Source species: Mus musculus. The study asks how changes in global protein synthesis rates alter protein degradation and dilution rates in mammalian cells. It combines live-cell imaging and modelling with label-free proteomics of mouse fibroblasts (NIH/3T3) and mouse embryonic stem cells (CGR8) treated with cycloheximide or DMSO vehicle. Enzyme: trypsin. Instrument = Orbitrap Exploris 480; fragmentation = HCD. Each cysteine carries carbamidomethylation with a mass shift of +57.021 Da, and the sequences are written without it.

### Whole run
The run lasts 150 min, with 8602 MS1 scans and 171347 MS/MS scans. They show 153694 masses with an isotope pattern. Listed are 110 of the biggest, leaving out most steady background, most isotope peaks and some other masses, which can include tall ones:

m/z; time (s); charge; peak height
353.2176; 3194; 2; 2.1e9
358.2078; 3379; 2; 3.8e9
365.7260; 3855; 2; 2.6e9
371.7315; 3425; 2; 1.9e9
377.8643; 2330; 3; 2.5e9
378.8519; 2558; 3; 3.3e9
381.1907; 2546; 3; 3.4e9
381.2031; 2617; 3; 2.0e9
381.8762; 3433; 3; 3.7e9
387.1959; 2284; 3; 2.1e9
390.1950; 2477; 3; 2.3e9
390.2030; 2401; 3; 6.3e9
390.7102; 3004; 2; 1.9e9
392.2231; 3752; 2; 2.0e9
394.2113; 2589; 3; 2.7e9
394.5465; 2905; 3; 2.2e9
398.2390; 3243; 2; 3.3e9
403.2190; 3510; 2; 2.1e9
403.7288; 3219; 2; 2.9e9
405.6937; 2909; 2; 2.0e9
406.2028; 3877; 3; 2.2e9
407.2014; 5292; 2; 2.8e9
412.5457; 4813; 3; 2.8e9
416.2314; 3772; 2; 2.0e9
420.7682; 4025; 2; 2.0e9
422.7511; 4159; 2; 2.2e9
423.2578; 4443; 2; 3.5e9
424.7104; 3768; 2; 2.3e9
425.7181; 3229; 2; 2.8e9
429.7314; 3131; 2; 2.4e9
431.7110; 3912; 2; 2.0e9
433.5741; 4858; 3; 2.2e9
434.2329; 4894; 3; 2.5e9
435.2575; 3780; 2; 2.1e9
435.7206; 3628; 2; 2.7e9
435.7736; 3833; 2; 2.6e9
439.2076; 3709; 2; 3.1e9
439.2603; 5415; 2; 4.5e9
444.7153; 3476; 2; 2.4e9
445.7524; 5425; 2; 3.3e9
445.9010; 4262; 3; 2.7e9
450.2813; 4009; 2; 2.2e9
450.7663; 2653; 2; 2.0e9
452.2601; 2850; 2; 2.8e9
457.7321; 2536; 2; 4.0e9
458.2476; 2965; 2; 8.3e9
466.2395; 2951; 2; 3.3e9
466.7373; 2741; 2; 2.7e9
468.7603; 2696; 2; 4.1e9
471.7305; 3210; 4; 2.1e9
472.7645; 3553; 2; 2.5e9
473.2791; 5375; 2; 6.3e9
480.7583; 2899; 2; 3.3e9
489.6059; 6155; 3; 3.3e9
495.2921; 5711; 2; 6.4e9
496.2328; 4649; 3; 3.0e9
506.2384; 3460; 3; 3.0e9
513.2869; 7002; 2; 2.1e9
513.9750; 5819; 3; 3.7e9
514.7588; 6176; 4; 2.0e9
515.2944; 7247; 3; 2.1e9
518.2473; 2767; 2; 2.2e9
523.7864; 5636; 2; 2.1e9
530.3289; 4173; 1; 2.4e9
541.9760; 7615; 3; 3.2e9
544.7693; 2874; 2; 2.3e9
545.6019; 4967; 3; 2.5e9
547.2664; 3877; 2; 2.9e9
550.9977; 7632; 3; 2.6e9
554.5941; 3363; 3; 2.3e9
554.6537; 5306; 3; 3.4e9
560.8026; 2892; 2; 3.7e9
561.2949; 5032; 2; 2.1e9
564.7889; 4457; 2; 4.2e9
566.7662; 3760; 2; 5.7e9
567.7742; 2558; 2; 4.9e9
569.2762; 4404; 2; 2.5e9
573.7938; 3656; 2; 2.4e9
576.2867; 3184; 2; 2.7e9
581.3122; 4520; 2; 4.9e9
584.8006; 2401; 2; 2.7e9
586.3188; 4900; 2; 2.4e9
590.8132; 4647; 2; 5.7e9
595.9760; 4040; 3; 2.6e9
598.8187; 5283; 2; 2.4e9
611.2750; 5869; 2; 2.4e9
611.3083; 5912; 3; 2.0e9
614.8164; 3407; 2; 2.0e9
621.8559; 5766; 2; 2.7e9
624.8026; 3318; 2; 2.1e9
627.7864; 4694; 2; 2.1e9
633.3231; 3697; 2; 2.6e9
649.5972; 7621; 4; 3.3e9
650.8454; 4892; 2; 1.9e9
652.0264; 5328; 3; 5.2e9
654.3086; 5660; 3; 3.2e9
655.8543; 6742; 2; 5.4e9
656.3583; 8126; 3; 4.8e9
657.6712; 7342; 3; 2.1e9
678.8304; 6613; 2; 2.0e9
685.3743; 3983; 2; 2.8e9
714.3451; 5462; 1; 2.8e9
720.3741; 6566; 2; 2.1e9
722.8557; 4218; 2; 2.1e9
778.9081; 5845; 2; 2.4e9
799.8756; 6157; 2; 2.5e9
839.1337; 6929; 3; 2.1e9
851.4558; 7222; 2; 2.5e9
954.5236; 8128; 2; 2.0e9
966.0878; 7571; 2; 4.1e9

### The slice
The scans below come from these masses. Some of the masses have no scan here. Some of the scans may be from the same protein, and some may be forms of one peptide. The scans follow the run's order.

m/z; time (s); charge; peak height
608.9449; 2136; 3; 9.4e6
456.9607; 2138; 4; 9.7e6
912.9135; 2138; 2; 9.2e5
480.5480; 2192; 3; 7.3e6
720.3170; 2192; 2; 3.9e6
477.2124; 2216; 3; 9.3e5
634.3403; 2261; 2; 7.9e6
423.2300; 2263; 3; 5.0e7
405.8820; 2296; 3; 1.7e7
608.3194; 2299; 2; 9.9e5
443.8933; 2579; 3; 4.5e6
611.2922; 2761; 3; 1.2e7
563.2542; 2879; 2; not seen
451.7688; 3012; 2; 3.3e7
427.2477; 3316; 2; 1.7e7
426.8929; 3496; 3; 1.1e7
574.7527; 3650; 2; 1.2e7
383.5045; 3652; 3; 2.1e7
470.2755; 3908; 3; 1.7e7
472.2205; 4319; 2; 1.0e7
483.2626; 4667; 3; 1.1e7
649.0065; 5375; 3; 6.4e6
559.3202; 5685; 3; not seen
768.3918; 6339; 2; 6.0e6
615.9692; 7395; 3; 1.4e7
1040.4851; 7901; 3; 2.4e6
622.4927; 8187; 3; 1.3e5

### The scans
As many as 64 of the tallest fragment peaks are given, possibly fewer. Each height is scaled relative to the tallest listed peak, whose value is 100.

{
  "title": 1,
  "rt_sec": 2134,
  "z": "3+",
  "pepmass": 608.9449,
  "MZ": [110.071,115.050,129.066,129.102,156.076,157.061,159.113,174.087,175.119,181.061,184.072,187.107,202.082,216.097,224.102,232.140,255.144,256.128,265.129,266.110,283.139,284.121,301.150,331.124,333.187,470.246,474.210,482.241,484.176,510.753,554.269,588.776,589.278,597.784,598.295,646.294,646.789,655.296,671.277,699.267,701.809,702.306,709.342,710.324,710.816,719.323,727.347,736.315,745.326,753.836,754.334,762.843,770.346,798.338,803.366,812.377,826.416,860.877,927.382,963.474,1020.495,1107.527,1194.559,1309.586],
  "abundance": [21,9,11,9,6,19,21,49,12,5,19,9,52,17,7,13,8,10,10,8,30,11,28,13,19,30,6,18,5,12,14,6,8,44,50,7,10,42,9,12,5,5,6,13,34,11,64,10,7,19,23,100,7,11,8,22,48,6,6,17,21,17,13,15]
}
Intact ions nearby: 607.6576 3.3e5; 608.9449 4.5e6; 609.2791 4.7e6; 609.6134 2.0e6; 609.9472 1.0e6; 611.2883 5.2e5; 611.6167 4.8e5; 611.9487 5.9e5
Labelled peaks:
* 175.119 = y1
* 232.140 = y2
* 333.187 = y3
* 470.246 = y4
* 727.347 = y6
* 826.416 = y7
* 963.474 = y8
* 482.241 = y8²⁺
* 1020.495 = y9
* 510.753 = y9²⁺
* 1107.527 = y10
* 554.269 = y10²⁺
* 1194.559 = y11
* 597.784 = y11²⁺
* 1309.586 = y12
* 655.296 = y12²⁺
* 719.323 = y13²⁺
* 762.843 = y14²⁺
* 812.377 = y15²⁺
* 202.082 = b2
* 301.150 = b3
* 709.342 = y6-H2O
* 710.324 = y6-NH3
* 588.776 = y11-H2O²⁺
* 646.294 = y12-H2O²⁺
* 646.789 = y12-NH3²⁺
* 710.816 = y13-NH3²⁺
* 753.836 = y14-H2O²⁺
* 754.334 = y14-NH3²⁺
* 803.366 = y15-H2O²⁺
* 184.072 = b2-H2O
* 283.139 = b3-H2O
* 284.121 = b3-NH3
* 174.087 = a2
* 159.113 = int. SV-CO
* 187.107 = int. SV
* 216.097 = int. SQ
* 331.124 = int. SQD
* 110.071 = Imm-H
* 589.278 = y11-H2O²⁺ M+1
Proposed peptide: NSVSQDSSGHVEQHTGR (prob. 0.99)
Source protein: Proliferation marker protein Ki-67 (Mki67, E9PVX6)

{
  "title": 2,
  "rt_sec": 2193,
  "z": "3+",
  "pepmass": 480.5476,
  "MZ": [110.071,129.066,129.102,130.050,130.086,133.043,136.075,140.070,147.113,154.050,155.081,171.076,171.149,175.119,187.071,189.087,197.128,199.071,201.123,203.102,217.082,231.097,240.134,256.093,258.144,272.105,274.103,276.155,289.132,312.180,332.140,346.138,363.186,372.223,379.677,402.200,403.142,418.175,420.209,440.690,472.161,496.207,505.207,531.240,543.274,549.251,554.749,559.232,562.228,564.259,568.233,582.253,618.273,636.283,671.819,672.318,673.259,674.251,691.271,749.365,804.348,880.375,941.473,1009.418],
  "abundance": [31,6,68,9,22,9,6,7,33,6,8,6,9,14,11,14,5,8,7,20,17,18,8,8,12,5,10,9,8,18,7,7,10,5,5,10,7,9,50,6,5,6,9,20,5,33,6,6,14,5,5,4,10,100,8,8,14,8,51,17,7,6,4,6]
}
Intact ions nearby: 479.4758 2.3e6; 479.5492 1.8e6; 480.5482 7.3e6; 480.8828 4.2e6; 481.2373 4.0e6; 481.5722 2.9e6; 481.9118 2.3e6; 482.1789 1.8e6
Labelled peaks:
* 147.113 = y1
* 276.155 = y2
* 363.186 = y3
* 420.209 = y4
* 549.251 = y5
* 636.283 = y6
* 749.365 = y7
* 289.132 = b2
* 418.175 = b3
* 505.207 = b4
* 562.228 = b5
* 691.271 = b6
* 346.138 = b6²⁺
* 804.348 = b7
* 129.102 = y1-H2O
* 130.086 = y1-NH3
* 258.144 = y2-H2O
* 402.200 = y4-H2O
* 531.240 = y5-H2O
* 618.273 = y6-H2O
* 272.105 = b2-NH3
* 673.259 = b6-H2O
* 133.043 = a1
* 187.071 = int. GE
* 189.087 = int. ES-CO
* 199.071 = int. ES-H2O
* 201.123 = int. LS
* 217.082 = int. ES
* 256.093 = int. ESG-H2O
* 274.103 = int. ESG
* 403.142 = int. ESGE
Proposed peptide: CKESGELSEGSEK (prob. 0.99)
Source protein: Proliferation marker protein Ki-67 (Mki67, E9PVX6)

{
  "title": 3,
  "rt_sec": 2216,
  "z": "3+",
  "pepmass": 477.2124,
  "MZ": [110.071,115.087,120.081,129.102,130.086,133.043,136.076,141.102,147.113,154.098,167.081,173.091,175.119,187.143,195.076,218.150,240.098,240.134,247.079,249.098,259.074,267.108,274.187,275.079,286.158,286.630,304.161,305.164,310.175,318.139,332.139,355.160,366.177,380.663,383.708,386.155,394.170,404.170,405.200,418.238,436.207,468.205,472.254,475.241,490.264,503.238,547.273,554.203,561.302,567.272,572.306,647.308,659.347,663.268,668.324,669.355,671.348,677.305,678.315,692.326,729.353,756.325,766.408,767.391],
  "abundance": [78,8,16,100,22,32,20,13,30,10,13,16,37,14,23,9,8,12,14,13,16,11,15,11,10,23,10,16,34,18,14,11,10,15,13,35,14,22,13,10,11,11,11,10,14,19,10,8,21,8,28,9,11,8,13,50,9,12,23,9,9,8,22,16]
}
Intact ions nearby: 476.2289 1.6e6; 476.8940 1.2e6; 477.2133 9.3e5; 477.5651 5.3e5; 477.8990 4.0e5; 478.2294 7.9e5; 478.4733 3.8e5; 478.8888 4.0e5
Labelled peaks:
* 147.113 = y1
* 310.175 = y2
* 567.272 = y5
* 668.324 = y6
* 129.102 = y1-H2O
* 130.086 = y1-NH3
* 259.074 = b2-NH3
* 136.076 = Imm-Y
Proposed peptide: QM(ox)NDEKTAADYK (prob. 0.90)
Source protein: Ubiquitin-like protein NEDD8 (Nedd8, P29595)
Looks chimeric with: HEHVCPPPQEAK, 3+, precursor 476.89. Ions: y2 218.150, b2 267.108, b3 404.170, b4 503.238, y5 572.306, b5 663.268, y6 669.355, y7 766.408

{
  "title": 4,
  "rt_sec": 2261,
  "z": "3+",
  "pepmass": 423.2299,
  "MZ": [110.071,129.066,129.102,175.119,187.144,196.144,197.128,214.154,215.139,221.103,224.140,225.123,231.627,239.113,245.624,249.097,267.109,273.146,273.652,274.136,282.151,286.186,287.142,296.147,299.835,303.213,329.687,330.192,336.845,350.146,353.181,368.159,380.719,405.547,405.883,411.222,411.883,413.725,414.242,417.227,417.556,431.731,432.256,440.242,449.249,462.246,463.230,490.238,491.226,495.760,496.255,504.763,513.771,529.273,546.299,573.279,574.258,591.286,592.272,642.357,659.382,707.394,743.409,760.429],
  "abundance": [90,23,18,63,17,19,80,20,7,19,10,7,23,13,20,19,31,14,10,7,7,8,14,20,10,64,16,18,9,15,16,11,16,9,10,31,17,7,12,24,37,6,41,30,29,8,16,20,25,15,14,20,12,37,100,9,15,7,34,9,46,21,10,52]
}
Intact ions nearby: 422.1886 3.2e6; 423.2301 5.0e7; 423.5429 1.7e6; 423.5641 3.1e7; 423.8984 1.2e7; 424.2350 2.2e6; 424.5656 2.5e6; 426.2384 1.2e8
Labelled peaks:
* 175.119 = y1
* 303.213 = y2
* 432.256 = y3
* 546.299 = y4
* 273.652 = y4²⁺
* 659.382 = y5
* 330.192 = y5²⁺
* 760.429 = y6
* 380.719 = y6²⁺
* 449.249 = y7²⁺
* 299.835 = y7³⁺
* 513.771 = y8²⁺
* 286.186 = y2-NH3
* 414.242 = y3-H2O
* 529.273 = y4-NH3
* 642.357 = y5-NH3
* 743.409 = y6-NH3
* 440.242 = y7-H2O²⁺
* 504.763 = y8-H2O²⁺
* 224.140 = b2-H2O
* 225.123 = b2-NH3
* 353.181 = b3-H2O
* 490.238 = b4-H2O
* 491.226 = b4-NH3
* 245.624 = b4-H2O²⁺
* 591.286 = b5-H2O
* 592.272 = b5-NH3
* 296.147 = b5-H2O²⁺
* 214.154 = a2
* 417.227 = prec-H2O³⁺
* 417.556 = prec-NH3³⁺
* 187.144 = int. TL-CO
* 197.128 = int. TL-H2O
* 215.139 = int. TL
* 221.103 = int. HT-H2O
* 239.113 = int. HT
* 249.097 = int. EH-H2O
* 267.109 = int. EH
* 110.071 = Imm-H
Proposed peptide: QIEHTLNEKR (prob. 0.99)
Source protein: cAMP-dependent protein kinase catalytic subunit alpha (Prkaca, P05132) (or a close relative)

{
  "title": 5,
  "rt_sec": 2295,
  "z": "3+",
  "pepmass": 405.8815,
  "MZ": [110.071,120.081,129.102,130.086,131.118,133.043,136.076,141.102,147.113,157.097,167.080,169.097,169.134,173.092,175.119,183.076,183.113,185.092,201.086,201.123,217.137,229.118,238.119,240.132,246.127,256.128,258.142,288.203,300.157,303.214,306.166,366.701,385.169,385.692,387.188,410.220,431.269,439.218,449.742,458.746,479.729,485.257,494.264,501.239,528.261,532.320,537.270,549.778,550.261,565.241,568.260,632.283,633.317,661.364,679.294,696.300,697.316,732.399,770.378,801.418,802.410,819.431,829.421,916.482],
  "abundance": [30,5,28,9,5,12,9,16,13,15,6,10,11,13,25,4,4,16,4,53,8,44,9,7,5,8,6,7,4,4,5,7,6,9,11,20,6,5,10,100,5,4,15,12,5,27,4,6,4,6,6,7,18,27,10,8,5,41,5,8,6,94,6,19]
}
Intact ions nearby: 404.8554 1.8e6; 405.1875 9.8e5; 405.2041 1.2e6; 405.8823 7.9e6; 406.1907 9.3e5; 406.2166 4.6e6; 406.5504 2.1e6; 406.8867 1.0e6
Labelled peaks:
* 175.119 = y1
* 303.214 = y2
* 431.269 = y3
* 532.320 = y4
* 661.364 = y5
* 732.399 = y6
* 366.701 = y6²⁺
* 819.431 = y7
* 410.220 = y7²⁺
* 916.482 = y8
* 458.746 = y8²⁺
* 306.166 = y8³⁺
* 494.264 = y9²⁺
* 229.118 = b2
* 300.157 = b3
* 801.418 = y7-H2O
* 802.410 = y7-NH3
* 449.742 = y8-H2O²⁺
* 485.257 = y9-H2O²⁺
* 549.778 = y10-H2O²⁺
* 537.270 = b6-H2O
* 201.123 = a2
* 141.102 = int. AP-CO
* 157.097 = int. PS-CO
* 167.080 = int. PS-H2O
* 169.097 = int. AP
* 173.092 = int. EA-CO
* 183.076 = int. EA-H2O
* 185.092 = int. PS
* 201.086 = int. EA
* 238.119 = int. APS-H2O
* 256.128 = int. APS
* 385.169 = int. EAPS
Proposed peptide: VEAPSAETQKR (prob. 0.99)
Source protein: Proliferation marker protein Ki-67 (Mki67, E9PVX6)

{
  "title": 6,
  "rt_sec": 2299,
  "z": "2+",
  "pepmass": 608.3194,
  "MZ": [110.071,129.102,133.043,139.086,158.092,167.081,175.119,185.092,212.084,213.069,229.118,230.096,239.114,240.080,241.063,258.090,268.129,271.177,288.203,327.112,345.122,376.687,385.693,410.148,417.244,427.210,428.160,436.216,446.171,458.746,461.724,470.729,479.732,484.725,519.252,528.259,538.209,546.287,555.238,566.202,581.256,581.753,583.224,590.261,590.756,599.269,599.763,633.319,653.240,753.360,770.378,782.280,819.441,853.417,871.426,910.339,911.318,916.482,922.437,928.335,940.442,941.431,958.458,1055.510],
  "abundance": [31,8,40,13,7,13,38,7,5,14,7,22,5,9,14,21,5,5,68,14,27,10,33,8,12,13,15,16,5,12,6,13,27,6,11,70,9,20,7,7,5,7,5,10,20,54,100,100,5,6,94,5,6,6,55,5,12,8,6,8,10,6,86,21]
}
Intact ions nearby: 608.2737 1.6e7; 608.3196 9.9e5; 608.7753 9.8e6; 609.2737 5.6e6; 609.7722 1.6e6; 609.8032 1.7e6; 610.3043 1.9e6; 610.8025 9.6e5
The same neutral mass as scan 5, in a different charge state and at about the same time. The peaks in common include scan 5's b2, y1, y8 and y8²⁺.
Labelled peaks:
* 175.119 = y1
* 916.482 = y8
* 458.746 = y8²⁺
* 229.118 = b2
* 158.092 = y1-NH3
Proposed peptide: VEAPSAETQKR (prob. 0.90)
Source protein: Proliferation marker protein Ki-67 (Mki67, E9PVX6)
Looks chimeric with: CPSTHSEELR, 2+, precursor 608.27. Ions: b2 258.090, y2 288.203, b3 345.122, y3 417.244, b4 446.171, y4 546.287, y5 633.319, y6 770.378, y7 871.426, y8 958.458, y9 1055.510

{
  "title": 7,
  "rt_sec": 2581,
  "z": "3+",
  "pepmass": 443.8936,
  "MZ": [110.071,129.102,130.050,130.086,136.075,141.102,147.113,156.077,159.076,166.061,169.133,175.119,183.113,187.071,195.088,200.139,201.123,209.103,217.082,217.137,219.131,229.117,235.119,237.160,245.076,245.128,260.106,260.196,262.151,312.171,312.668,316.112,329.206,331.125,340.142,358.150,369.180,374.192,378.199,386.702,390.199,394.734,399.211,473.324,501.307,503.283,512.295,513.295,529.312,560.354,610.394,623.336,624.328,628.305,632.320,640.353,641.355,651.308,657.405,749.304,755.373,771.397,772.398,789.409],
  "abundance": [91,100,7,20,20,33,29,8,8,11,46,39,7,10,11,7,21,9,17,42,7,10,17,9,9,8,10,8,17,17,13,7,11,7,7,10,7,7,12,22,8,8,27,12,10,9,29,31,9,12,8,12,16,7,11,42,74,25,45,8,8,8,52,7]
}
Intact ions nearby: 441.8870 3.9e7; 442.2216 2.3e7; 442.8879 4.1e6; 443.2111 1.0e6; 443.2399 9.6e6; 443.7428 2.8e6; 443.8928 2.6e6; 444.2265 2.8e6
Labelled peaks:
* 147.113 = y1
* 473.324 = y4
* 237.160 = y4²⁺
* 560.354 = y5
* 657.405 = y6
* 329.206 = y6²⁺
* 229.117 = b2
* 129.102 = y1-H2O
* 130.086 = y1-NH3
* 201.123 = a2
Proposed peptide: VEADEEPSAVRK (prob. 0.90)
Source protein: Proliferation marker protein Ki-67 (Mki67, E9PVX6)

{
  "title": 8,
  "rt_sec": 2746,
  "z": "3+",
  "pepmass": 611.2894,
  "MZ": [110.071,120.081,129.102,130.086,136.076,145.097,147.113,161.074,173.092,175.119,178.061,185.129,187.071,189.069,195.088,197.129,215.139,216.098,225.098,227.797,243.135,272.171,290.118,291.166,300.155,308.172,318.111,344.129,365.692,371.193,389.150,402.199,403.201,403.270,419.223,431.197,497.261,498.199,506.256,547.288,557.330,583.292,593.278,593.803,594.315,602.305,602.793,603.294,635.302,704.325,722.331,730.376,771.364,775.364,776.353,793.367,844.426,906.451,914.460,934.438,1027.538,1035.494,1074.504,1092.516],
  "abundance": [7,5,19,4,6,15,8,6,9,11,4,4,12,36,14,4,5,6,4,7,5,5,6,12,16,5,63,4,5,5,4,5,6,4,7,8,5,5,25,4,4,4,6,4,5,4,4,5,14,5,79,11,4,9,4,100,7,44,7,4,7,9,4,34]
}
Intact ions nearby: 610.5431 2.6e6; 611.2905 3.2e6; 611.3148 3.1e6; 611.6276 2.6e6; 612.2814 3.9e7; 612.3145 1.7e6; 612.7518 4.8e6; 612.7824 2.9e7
Labelled peaks:
* 147.113 = y1
* 403.270 = y4
* 730.376 = y7
* 365.692 = y7²⁺
* 844.426 = y8
* 173.092 = b2
* 129.102 = y1-H2O
* 130.086 = y1-NH3
* 145.097 = a2
Proposed peptide: TASQETELQNPDDGAKK (prob. 0.90)
Source protein: Proliferation marker protein Ki-67 (Mki67, E9PVX6)
Looks chimeric with: MGELASESQGSK, 2+, precursor 612.28. Ions: b2 189.069, y3 291.166, b3 318.111, y4 419.223, b4 431.197, y5 506.256, y6 635.302, y7 722.331, y8 793.367, y9 906.451, y10 1035.494, y11 1092.516

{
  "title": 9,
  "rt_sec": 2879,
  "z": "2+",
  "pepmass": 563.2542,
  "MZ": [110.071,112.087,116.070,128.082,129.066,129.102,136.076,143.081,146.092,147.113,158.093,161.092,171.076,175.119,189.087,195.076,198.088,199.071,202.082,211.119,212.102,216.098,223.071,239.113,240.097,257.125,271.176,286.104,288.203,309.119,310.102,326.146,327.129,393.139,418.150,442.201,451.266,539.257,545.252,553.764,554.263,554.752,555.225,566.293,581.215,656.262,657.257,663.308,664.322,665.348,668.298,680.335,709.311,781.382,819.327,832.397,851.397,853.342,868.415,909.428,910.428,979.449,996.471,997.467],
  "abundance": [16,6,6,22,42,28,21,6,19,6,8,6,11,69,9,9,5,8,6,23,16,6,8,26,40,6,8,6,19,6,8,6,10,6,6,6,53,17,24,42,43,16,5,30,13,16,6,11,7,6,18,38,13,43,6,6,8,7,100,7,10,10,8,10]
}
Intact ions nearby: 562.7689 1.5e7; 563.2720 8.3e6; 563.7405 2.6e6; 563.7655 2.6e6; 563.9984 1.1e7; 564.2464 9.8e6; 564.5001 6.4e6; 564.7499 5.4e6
Labelled peaks:
* 175.119 = y1
* 581.215 = y4
* 709.311 = y5
* 909.428 = y7
* 158.093 = y1-NH3
* 199.071 = b2-H2O
* 286.104 = b3-H2O
* 189.087 = a2
* 554.752 = prec-NH3²⁺
* 112.087 = Imm-R-NH3
Proposed peptide: DTSLKDCMR (prob. 0.90)
Source protein: DNA mismatch repair protein Msh6 (Msh6, P54276)

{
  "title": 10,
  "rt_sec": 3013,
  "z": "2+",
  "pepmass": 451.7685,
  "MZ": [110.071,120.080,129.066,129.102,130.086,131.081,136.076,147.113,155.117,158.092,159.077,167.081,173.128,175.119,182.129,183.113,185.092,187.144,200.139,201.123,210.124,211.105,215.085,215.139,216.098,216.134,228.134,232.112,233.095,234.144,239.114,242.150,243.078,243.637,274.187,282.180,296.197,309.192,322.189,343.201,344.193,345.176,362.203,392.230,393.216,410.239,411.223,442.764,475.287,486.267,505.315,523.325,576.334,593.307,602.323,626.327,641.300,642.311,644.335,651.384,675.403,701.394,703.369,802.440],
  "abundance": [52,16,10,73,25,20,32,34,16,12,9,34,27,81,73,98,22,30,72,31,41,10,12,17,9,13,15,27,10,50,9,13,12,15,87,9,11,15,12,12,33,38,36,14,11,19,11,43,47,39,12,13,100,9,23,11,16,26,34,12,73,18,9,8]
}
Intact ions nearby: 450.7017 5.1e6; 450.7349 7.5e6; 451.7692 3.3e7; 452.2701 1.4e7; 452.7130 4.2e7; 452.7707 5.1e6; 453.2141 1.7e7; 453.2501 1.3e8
Labelled peaks:
* 147.113 = y1
* 234.144 = y2
* 362.203 = y3
* 475.287 = y4
* 576.334 = y5
* 675.403 = y6
* 228.134 = b2
* 129.102 = y1-H2O
* 130.086 = y1-NH3
* 216.134 = y2-H2O
* 344.193 = y3-H2O
* 345.176 = y3-NH3
* 210.124 = b2-H2O
* 211.105 = b2-NH3
* 309.192 = b3-H2O
* 410.239 = b4-H2O
* 411.223 = b4-NH3
* 523.325 = b5-H2O
* 651.384 = b6-H2O
* 200.139 = a2
* 442.764 = prec-H2O²⁺
Proposed peptide: QVVTLQSK (prob. 0.99)
Source protein: DNA mismatch repair protein Msh6 (Msh6, P54276)

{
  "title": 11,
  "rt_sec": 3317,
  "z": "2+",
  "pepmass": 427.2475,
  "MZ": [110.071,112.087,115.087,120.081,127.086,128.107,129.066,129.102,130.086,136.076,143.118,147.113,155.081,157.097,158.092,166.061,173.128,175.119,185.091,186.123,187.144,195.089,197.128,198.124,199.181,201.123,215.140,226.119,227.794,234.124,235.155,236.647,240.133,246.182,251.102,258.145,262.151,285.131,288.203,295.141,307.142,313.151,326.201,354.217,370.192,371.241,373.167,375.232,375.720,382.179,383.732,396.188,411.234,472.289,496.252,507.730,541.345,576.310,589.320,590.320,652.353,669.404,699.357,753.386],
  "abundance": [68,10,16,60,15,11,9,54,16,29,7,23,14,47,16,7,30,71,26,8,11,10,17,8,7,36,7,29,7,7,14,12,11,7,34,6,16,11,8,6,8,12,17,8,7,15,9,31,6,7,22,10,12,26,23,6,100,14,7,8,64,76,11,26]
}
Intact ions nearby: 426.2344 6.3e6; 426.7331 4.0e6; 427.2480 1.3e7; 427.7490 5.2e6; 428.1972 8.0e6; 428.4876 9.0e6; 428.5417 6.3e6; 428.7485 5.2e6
Labelled peaks:
* 175.119 = y1
* 371.241 = y3
* 541.345 = y5
* 669.404 = y6
* 383.732 = y7²⁺
* 185.091 = b2
* 313.151 = b3
* 158.092 = y1-NH3
* 354.217 = y3-NH3
* 411.234 = y4-NH3
* 295.141 = b3-H2O
* 157.097 = a2
* 112.087 = Imm-R-NH3
Proposed peptide: SPQLGPVR (prob. 0.99)
Source protein: Proliferation marker protein Ki-67 (Mki67, E9PVX6)

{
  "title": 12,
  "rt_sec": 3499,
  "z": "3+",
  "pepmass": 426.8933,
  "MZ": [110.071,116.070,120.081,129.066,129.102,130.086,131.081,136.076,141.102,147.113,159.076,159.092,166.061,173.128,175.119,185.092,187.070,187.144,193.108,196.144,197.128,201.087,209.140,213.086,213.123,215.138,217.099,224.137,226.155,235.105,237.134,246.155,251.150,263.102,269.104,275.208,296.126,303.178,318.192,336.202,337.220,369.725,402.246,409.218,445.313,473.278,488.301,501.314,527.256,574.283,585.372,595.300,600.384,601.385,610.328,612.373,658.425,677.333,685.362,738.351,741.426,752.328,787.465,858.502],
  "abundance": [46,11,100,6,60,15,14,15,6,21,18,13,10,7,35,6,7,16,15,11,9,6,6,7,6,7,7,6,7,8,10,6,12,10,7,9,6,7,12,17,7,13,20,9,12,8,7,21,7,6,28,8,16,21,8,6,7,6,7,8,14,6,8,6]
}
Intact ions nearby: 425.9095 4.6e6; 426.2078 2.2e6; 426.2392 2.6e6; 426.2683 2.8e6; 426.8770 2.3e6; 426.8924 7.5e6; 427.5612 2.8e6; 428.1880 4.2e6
Labelled peaks:
* 147.113 = y1
* 275.208 = y2
* 445.313 = y4
* 658.425 = y6
* 787.465 = y7
* 858.502 = y8
* 263.102 = b2
* 129.102 = y1-H2O
* 130.086 = y1-NH3
* 235.105 = a2
* 120.081 = Imm-F
Proposed peptide: FDASAENVGIKK (prob. 0.99)
Source protein: Proliferation marker protein Ki-67 (Mki67, E9PVX6)
Looks chimeric with: HVVPNEVVVQR, 3+, precursor 425.91. Ions: y1 175.119, b2 237.134, y2 303.178, b3 336.202, y3 402.246, y4 501.314, y5 600.384

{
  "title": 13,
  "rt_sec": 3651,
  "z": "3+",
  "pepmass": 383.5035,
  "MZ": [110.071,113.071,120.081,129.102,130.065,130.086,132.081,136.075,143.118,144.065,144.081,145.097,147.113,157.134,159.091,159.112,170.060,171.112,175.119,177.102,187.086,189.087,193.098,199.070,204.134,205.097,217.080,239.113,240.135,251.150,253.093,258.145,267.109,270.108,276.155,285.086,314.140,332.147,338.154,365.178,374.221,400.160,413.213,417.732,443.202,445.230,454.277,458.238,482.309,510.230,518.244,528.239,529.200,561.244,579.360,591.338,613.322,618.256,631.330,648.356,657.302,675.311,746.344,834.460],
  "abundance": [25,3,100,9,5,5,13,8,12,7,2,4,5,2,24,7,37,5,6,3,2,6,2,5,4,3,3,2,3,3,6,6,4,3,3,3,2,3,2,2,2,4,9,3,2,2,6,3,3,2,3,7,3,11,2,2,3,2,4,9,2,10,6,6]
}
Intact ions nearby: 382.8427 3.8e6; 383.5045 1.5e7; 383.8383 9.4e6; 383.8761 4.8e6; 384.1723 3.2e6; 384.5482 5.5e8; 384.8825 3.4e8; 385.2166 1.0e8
Labelled peaks:
* 147.113 = y1
* 276.155 = y2
* 413.213 = y3
* 528.239 = y4
* 675.311 = y5
* 338.154 = y5²⁺
* 746.344 = y6
* 129.102 = y1-H2O
* 130.086 = y1-NH3
* 258.145 = y2-H2O
* 510.230 = y4-H2O
* 657.302 = y5-H2O
* 189.087 = int. DT-CO
* 199.070 = int. DT-H2O
* 217.080 = int. DT
* 239.113 = int. HE-CO
* 253.093 = int. DH
* 267.109 = int. HE
* 400.160 = int. FDH
* 529.200 = int. FDHE
* 110.071 = Imm-H
* 120.081 = Imm-F
* 159.091 = Imm-W
Proposed peptide: WDTAFDHEK (prob. 0.99)
Source protein: DNA mismatch repair protein Msh6 (Msh6, P54276)

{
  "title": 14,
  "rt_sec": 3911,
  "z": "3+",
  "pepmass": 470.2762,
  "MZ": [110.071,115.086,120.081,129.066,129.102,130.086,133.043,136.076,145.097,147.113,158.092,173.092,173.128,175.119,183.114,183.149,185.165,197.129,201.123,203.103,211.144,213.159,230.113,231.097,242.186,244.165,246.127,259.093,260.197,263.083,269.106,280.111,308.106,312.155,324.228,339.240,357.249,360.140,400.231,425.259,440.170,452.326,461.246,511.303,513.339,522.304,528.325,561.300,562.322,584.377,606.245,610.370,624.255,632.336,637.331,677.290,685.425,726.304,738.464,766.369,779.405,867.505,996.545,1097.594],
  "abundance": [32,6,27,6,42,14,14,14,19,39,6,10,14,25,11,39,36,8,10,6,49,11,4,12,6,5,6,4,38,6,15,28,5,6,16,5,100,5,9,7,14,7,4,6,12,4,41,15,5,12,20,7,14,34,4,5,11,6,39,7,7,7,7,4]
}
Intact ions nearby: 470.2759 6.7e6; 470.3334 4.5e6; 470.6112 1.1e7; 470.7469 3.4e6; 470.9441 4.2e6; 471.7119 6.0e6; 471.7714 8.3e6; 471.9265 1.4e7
Labelled peaks:
* 147.113 = y1
* 528.325 = y4
* 738.464 = y6
* 867.505 = y7
* 996.545 = y8
* 1097.594 = y9
* 213.159 = b2
* 129.102 = y1-H2O
* 130.086 = y1-NH3
* 511.303 = y4-NH3
* 185.165 = a2
* 360.140 = int. TEE
Proposed peptide: LVVTEEPIPQRK (prob. 0.99)
Source protein: Proliferation marker protein Ki-67 (Mki67, E9PVX6)
Looks chimeric with: MHGGGPSVTAGVPLK, 3+, precursor 469.92. Ions: y2 260.197, b2 269.106, y3 357.249, b5 440.170, y5 513.339, y6 584.377, b7 624.255, y7 685.425

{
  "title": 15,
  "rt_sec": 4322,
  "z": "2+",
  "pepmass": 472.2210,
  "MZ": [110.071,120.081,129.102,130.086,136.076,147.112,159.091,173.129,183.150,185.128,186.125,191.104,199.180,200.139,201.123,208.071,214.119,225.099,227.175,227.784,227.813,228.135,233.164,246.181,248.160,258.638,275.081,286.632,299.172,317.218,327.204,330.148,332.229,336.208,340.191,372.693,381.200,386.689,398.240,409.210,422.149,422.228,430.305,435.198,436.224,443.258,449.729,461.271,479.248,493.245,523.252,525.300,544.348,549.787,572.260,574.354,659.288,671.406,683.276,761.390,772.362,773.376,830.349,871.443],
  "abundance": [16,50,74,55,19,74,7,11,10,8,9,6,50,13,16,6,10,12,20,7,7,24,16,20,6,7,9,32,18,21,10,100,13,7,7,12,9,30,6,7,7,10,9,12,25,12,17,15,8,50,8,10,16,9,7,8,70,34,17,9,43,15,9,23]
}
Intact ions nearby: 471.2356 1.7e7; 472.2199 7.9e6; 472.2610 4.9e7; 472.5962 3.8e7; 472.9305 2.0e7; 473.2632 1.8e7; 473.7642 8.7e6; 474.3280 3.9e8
Labelled peaks:
* 147.112 = y1
* 409.210 = y3
* 523.252 = y4
* 683.276 = y5
* 830.349 = y6
* 129.102 = y1-H2O
* 130.086 = y1-NH3
* 233.164 = a2
* 120.081 = Imm-F
Proposed peptide: LFCNFDK (prob. 0.98)
Source protein: DNA mismatch repair protein Msh6 (Msh6, P54276)
Looks chimeric with: SHRYDLVNLAVK, 3+, precursor 472.26. Ions: b2 225.099, y2 246.181, y3 317.218, b3 381.200, y4 430.305, y5 544.348, b5 659.288, b7 871.443

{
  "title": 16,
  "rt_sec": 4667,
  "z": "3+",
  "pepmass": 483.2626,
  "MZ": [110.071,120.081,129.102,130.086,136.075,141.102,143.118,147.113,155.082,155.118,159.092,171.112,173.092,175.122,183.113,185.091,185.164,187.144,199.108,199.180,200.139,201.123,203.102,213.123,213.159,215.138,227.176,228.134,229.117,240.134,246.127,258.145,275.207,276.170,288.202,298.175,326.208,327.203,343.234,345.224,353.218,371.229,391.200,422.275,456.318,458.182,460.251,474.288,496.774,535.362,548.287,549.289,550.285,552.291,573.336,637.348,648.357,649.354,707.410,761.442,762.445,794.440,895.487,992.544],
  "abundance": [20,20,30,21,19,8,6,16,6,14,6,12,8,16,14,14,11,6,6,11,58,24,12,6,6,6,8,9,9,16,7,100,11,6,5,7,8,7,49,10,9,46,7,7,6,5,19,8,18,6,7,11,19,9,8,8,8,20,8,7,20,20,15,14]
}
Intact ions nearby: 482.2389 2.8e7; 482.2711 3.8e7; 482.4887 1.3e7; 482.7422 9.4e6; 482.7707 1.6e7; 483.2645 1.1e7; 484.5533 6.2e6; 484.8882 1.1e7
Labelled peaks:
* 147.113 = y1
* 275.207 = y2
* 422.275 = y3
* 535.362 = y4
* 707.410 = y6
* 794.440 = y7
* 895.487 = y8
* 992.544 = y9
* 496.774 = y9²⁺
* 228.134 = b2
* 327.203 = b3
* 129.102 = y1-H2O
* 130.086 = y1-NH3
* 552.291 = y10-H2O²⁺
* 200.139 = a2
* 120.081 = Imm-F
Proposed peptide: NIVEPTSGDLFKK (prob. 0.99)
Source protein: Proliferation marker protein Ki-67 (Mki67, E9PVX6)

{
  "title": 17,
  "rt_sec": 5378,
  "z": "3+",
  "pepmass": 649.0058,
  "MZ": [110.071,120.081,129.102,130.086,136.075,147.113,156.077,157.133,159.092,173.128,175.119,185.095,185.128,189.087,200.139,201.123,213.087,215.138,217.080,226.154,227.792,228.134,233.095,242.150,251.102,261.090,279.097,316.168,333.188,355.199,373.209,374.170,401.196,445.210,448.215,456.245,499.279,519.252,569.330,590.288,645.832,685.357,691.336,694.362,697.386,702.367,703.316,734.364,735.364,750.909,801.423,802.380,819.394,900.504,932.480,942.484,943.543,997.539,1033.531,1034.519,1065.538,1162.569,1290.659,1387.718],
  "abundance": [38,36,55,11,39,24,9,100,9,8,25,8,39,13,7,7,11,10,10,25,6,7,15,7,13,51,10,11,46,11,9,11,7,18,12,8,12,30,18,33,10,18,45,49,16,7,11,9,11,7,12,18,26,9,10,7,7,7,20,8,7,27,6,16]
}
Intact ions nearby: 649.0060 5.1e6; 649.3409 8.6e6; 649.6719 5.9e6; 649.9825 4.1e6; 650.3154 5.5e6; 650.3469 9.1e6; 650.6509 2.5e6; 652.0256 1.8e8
Labelled peaks:
* 175.119 = y1
* 333.188 = y3
* 448.215 = y4
* 519.252 = y5
* 590.288 = y6
* 691.336 = y7
* 819.394 = y8
* 932.480 = y9
* 1033.531 = y10
* 1162.569 = y11
* 1290.659 = y12
* 645.832 = y12²⁺
* 1387.718 = y13
* 694.362 = y13²⁺
* 750.909 = y14²⁺
* 185.128 = b2
* 316.168 = b3
* 445.210 = b4
* 401.196 = y8-H2O²⁺
* 685.357 = y13-H2O²⁺
* 157.133 = a2
* 215.138 = int. TL
* 226.154 = int. PK
* 233.095 = int. ME-CO
* 242.150 = int. LQ
* 261.090 = int. ME
* 355.199 = int. PKE
* 456.245 = int. PKET
* 569.330 = int. PKETL
* 697.386 = int. PKETLQ
Proposed peptide: AIMEIPKETLQTAADGTR (prob. 0.99)
Source protein: Proliferation marker protein Ki-67 (Mki67, E9PVX6)

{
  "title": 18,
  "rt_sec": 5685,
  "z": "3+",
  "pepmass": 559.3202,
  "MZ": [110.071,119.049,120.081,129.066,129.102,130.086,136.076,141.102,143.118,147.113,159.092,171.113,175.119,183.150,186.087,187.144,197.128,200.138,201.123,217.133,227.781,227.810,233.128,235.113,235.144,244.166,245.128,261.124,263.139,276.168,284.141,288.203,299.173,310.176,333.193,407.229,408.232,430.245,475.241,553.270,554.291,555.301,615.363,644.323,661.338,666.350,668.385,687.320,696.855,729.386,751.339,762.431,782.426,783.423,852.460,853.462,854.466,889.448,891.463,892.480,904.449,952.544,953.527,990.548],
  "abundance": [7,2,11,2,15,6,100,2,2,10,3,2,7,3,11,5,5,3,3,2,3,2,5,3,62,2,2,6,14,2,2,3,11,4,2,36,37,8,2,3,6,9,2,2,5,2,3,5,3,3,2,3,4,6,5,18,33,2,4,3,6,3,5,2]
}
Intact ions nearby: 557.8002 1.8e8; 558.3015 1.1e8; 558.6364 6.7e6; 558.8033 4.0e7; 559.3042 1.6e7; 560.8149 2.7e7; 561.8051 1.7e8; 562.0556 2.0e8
Labelled peaks: none
Proposed peptide: no confident match

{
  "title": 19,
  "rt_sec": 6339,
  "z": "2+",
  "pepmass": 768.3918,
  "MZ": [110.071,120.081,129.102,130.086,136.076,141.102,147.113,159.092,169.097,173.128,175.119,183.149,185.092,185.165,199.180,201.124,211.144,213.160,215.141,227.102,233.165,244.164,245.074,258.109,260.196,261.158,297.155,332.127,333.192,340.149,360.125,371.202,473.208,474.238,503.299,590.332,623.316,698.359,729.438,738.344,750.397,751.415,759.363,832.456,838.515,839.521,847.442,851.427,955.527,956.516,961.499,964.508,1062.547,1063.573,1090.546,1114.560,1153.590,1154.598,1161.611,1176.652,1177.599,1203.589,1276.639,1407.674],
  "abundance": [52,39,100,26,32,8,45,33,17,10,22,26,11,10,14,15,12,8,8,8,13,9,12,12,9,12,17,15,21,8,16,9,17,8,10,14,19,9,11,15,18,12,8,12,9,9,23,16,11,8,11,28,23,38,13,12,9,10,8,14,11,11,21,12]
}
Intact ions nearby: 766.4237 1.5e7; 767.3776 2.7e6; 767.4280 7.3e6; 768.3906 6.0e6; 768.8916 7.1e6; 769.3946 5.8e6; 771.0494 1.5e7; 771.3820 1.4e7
Labelled peaks:
* 147.113 = y1
* 333.192 = y2
* 503.299 = y4
* 590.332 = y5
* 832.456 = y7
* 961.499 = y8
* 1062.547 = y9
* 1161.611 = y10
* 1276.639 = y11
* 1407.674 = y12
* 474.238 = b4
* 1203.589 = b11
* 129.102 = y1-H2O
* 130.086 = y1-NH3
* 159.092 = Imm-W
Proposed peptide: KMDVTEEISGLWK (prob. 0.99)
Source protein: Proliferation marker protein Ki-67 (Mki67, E9PVX6)

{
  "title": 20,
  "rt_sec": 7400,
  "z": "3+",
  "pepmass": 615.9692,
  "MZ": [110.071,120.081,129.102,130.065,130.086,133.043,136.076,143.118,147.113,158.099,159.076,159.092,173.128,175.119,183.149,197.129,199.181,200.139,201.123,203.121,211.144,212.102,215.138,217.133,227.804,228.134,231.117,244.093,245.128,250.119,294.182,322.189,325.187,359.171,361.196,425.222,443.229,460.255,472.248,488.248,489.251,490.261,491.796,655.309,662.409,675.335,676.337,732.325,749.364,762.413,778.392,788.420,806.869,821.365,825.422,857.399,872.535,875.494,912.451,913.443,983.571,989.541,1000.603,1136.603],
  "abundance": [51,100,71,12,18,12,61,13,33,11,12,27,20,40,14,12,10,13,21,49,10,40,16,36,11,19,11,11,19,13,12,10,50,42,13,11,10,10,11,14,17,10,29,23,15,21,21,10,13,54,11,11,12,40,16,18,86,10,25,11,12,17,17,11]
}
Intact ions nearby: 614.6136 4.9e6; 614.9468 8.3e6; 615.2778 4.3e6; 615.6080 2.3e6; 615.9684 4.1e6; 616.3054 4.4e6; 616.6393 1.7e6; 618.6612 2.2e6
Labelled peaks:
* 147.113 = y1
* 294.182 = y2
* 425.222 = y3
* 655.309 = y5
* 825.422 = y7
* 912.451 = y8
* 490.261 = b4
* 821.365 = b7
* 129.102 = y1-H2O
* 130.086 = y1-NH3
* 211.144 = b2-NH3
* 325.187 = b3-H2O
* 120.081 = Imm-F
Proposed peptide: KVDFSEDLSGLTEMFK (prob. 0.99)
Source protein: Proliferation marker protein Ki-67 (Mki67, E9PVX6)

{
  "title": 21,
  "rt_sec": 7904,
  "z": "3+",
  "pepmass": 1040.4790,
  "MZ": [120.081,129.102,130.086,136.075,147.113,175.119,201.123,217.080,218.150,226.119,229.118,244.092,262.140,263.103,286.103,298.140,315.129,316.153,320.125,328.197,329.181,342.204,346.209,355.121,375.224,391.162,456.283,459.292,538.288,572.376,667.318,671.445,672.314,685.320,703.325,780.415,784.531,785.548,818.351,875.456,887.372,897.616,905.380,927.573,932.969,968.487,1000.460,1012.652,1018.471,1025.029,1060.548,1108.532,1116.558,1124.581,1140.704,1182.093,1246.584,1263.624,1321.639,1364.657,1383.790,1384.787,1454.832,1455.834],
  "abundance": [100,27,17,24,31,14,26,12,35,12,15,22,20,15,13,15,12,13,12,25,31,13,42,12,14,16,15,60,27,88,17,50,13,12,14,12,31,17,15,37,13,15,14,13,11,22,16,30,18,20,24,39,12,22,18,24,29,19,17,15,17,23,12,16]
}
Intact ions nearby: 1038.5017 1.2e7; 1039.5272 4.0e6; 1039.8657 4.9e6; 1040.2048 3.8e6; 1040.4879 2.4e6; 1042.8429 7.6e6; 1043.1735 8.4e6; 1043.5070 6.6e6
Labelled peaks:
* 147.113 = y1
* 262.140 = y2
* 375.224 = y3
* 538.288 = y4
* 780.415 = y6
* 875.456 = y14²⁺
* 932.969 = y15²⁺
* 968.487 = y16²⁺
* 1025.029 = y17²⁺
* 1060.548 = y18²⁺
* 1124.581 = y19²⁺
* 1182.093 = y20²⁺
* 1263.624 = y21²⁺
* 1364.657 = y23²⁺
* 391.162 = b4
* 129.102 = y1-H2O
* 130.086 = y1-NH3
* 315.129 = int. DQA
* 320.125 = int. GFD
* 329.181 = int. QSL
* 120.081 = Imm-F
* 136.075 = Imm-Y
Proposed peptide: AGFDSDYDQALADIRENEQSLLEYLDK with an M+1 precursor (prob. 0.90)
Source protein: DNA mismatch repair protein Msh6 (Msh6, P54276)

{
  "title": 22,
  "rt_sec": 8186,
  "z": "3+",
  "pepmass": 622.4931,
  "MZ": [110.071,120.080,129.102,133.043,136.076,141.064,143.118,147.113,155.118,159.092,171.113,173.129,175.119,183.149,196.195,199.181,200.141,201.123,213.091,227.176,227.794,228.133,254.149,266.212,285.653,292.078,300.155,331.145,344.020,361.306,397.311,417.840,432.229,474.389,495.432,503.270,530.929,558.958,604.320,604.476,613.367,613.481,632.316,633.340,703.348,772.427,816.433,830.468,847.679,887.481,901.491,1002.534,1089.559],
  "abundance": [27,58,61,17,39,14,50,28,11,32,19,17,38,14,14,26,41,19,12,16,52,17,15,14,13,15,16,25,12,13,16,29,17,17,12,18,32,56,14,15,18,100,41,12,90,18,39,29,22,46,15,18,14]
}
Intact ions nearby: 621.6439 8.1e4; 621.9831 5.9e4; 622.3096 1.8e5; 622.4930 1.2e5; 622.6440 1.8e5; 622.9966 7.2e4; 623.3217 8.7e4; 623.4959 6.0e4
Labelled peaks: none
Proposed peptide: unknown
Seems to contain ions of: AVCMLSNTTAIAEAWAR, 3+, precursor 622.31. Ions: b2 171.113, y1 175.119, b3 331.145, y4 503.270, y5 632.316, y6 703.348, y7 816.433

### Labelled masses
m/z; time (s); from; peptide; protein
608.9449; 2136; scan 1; NSVSQDSSGHVEQHTGR; Mki67
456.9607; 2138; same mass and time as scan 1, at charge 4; NSVSQDSSGHVEQHTGR; Mki67
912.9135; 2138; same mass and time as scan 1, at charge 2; NSVSQDSSGHVEQHTGR; Mki67
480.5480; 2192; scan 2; CKESGELSEGSEK; Mki67
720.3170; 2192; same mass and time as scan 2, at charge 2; CKESGELSEGSEK; Mki67
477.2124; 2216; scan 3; QM(ox)NDEKTAADYK; Nedd8
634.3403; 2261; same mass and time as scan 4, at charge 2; QIEHTLNEKR; Prkaca (or a close relative)
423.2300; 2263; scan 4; QIEHTLNEKR; Prkaca (or a close relative)
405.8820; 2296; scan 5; VEAPSAETQKR; Mki67
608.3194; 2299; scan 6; VEAPSAETQKR; Mki67
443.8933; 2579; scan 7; VEADEEPSAVRK; Mki67
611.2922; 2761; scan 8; TASQETELQNPDDGAKK; Mki67
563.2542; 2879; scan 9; DTSLKDCMR; Msh6
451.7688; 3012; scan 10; QVVTLQSK; Msh6
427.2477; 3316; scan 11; SPQLGPVR; Mki67
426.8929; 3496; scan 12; FDASAENVGIKK; Mki67
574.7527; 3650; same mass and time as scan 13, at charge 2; WDTAFDHEK; Msh6
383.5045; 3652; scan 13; WDTAFDHEK; Msh6
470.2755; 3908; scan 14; LVVTEEPIPQRK; Mki67
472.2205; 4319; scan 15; LFCNFDK; Msh6
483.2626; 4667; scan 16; NIVEPTSGDLFKK; Mki67
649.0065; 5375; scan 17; AIMEIPKETLQTAADGTR; Mki67
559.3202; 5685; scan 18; no label; -
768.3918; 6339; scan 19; KMDVTEEISGLWK; Mki67
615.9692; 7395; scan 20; KVDFSEDLSGLTEMFK; Mki67
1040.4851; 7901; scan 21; AGFDSDYDQALADIRENEQSLLEYLDK with an M+1 precursor; Msh6
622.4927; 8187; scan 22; no label; -

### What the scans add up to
- Scans 1, 2, 5, 6, 7, 8, 11, 12, 14, 16, 17, 19 and 20: 12 peptides of Proliferation marker protein Ki-67 (Mki67, E9PVX6). These scans cover residues 170-199, 392-402, 685-700, 868-880, 1587-1594, 1609-1621, 1640-1657, 2564-2575, 2791-2802, 3041-3052 and 3059-3075 of its 3177 residues.
- Scans 9, 10, 13, 15 and 21: 5 peptides of DNA mismatch repair protein Msh6 (Msh6, P54276). These scans cover residues 886-893, 909-917, 928-954, 1023-1031 and 1033-1039 of its 1358 residues.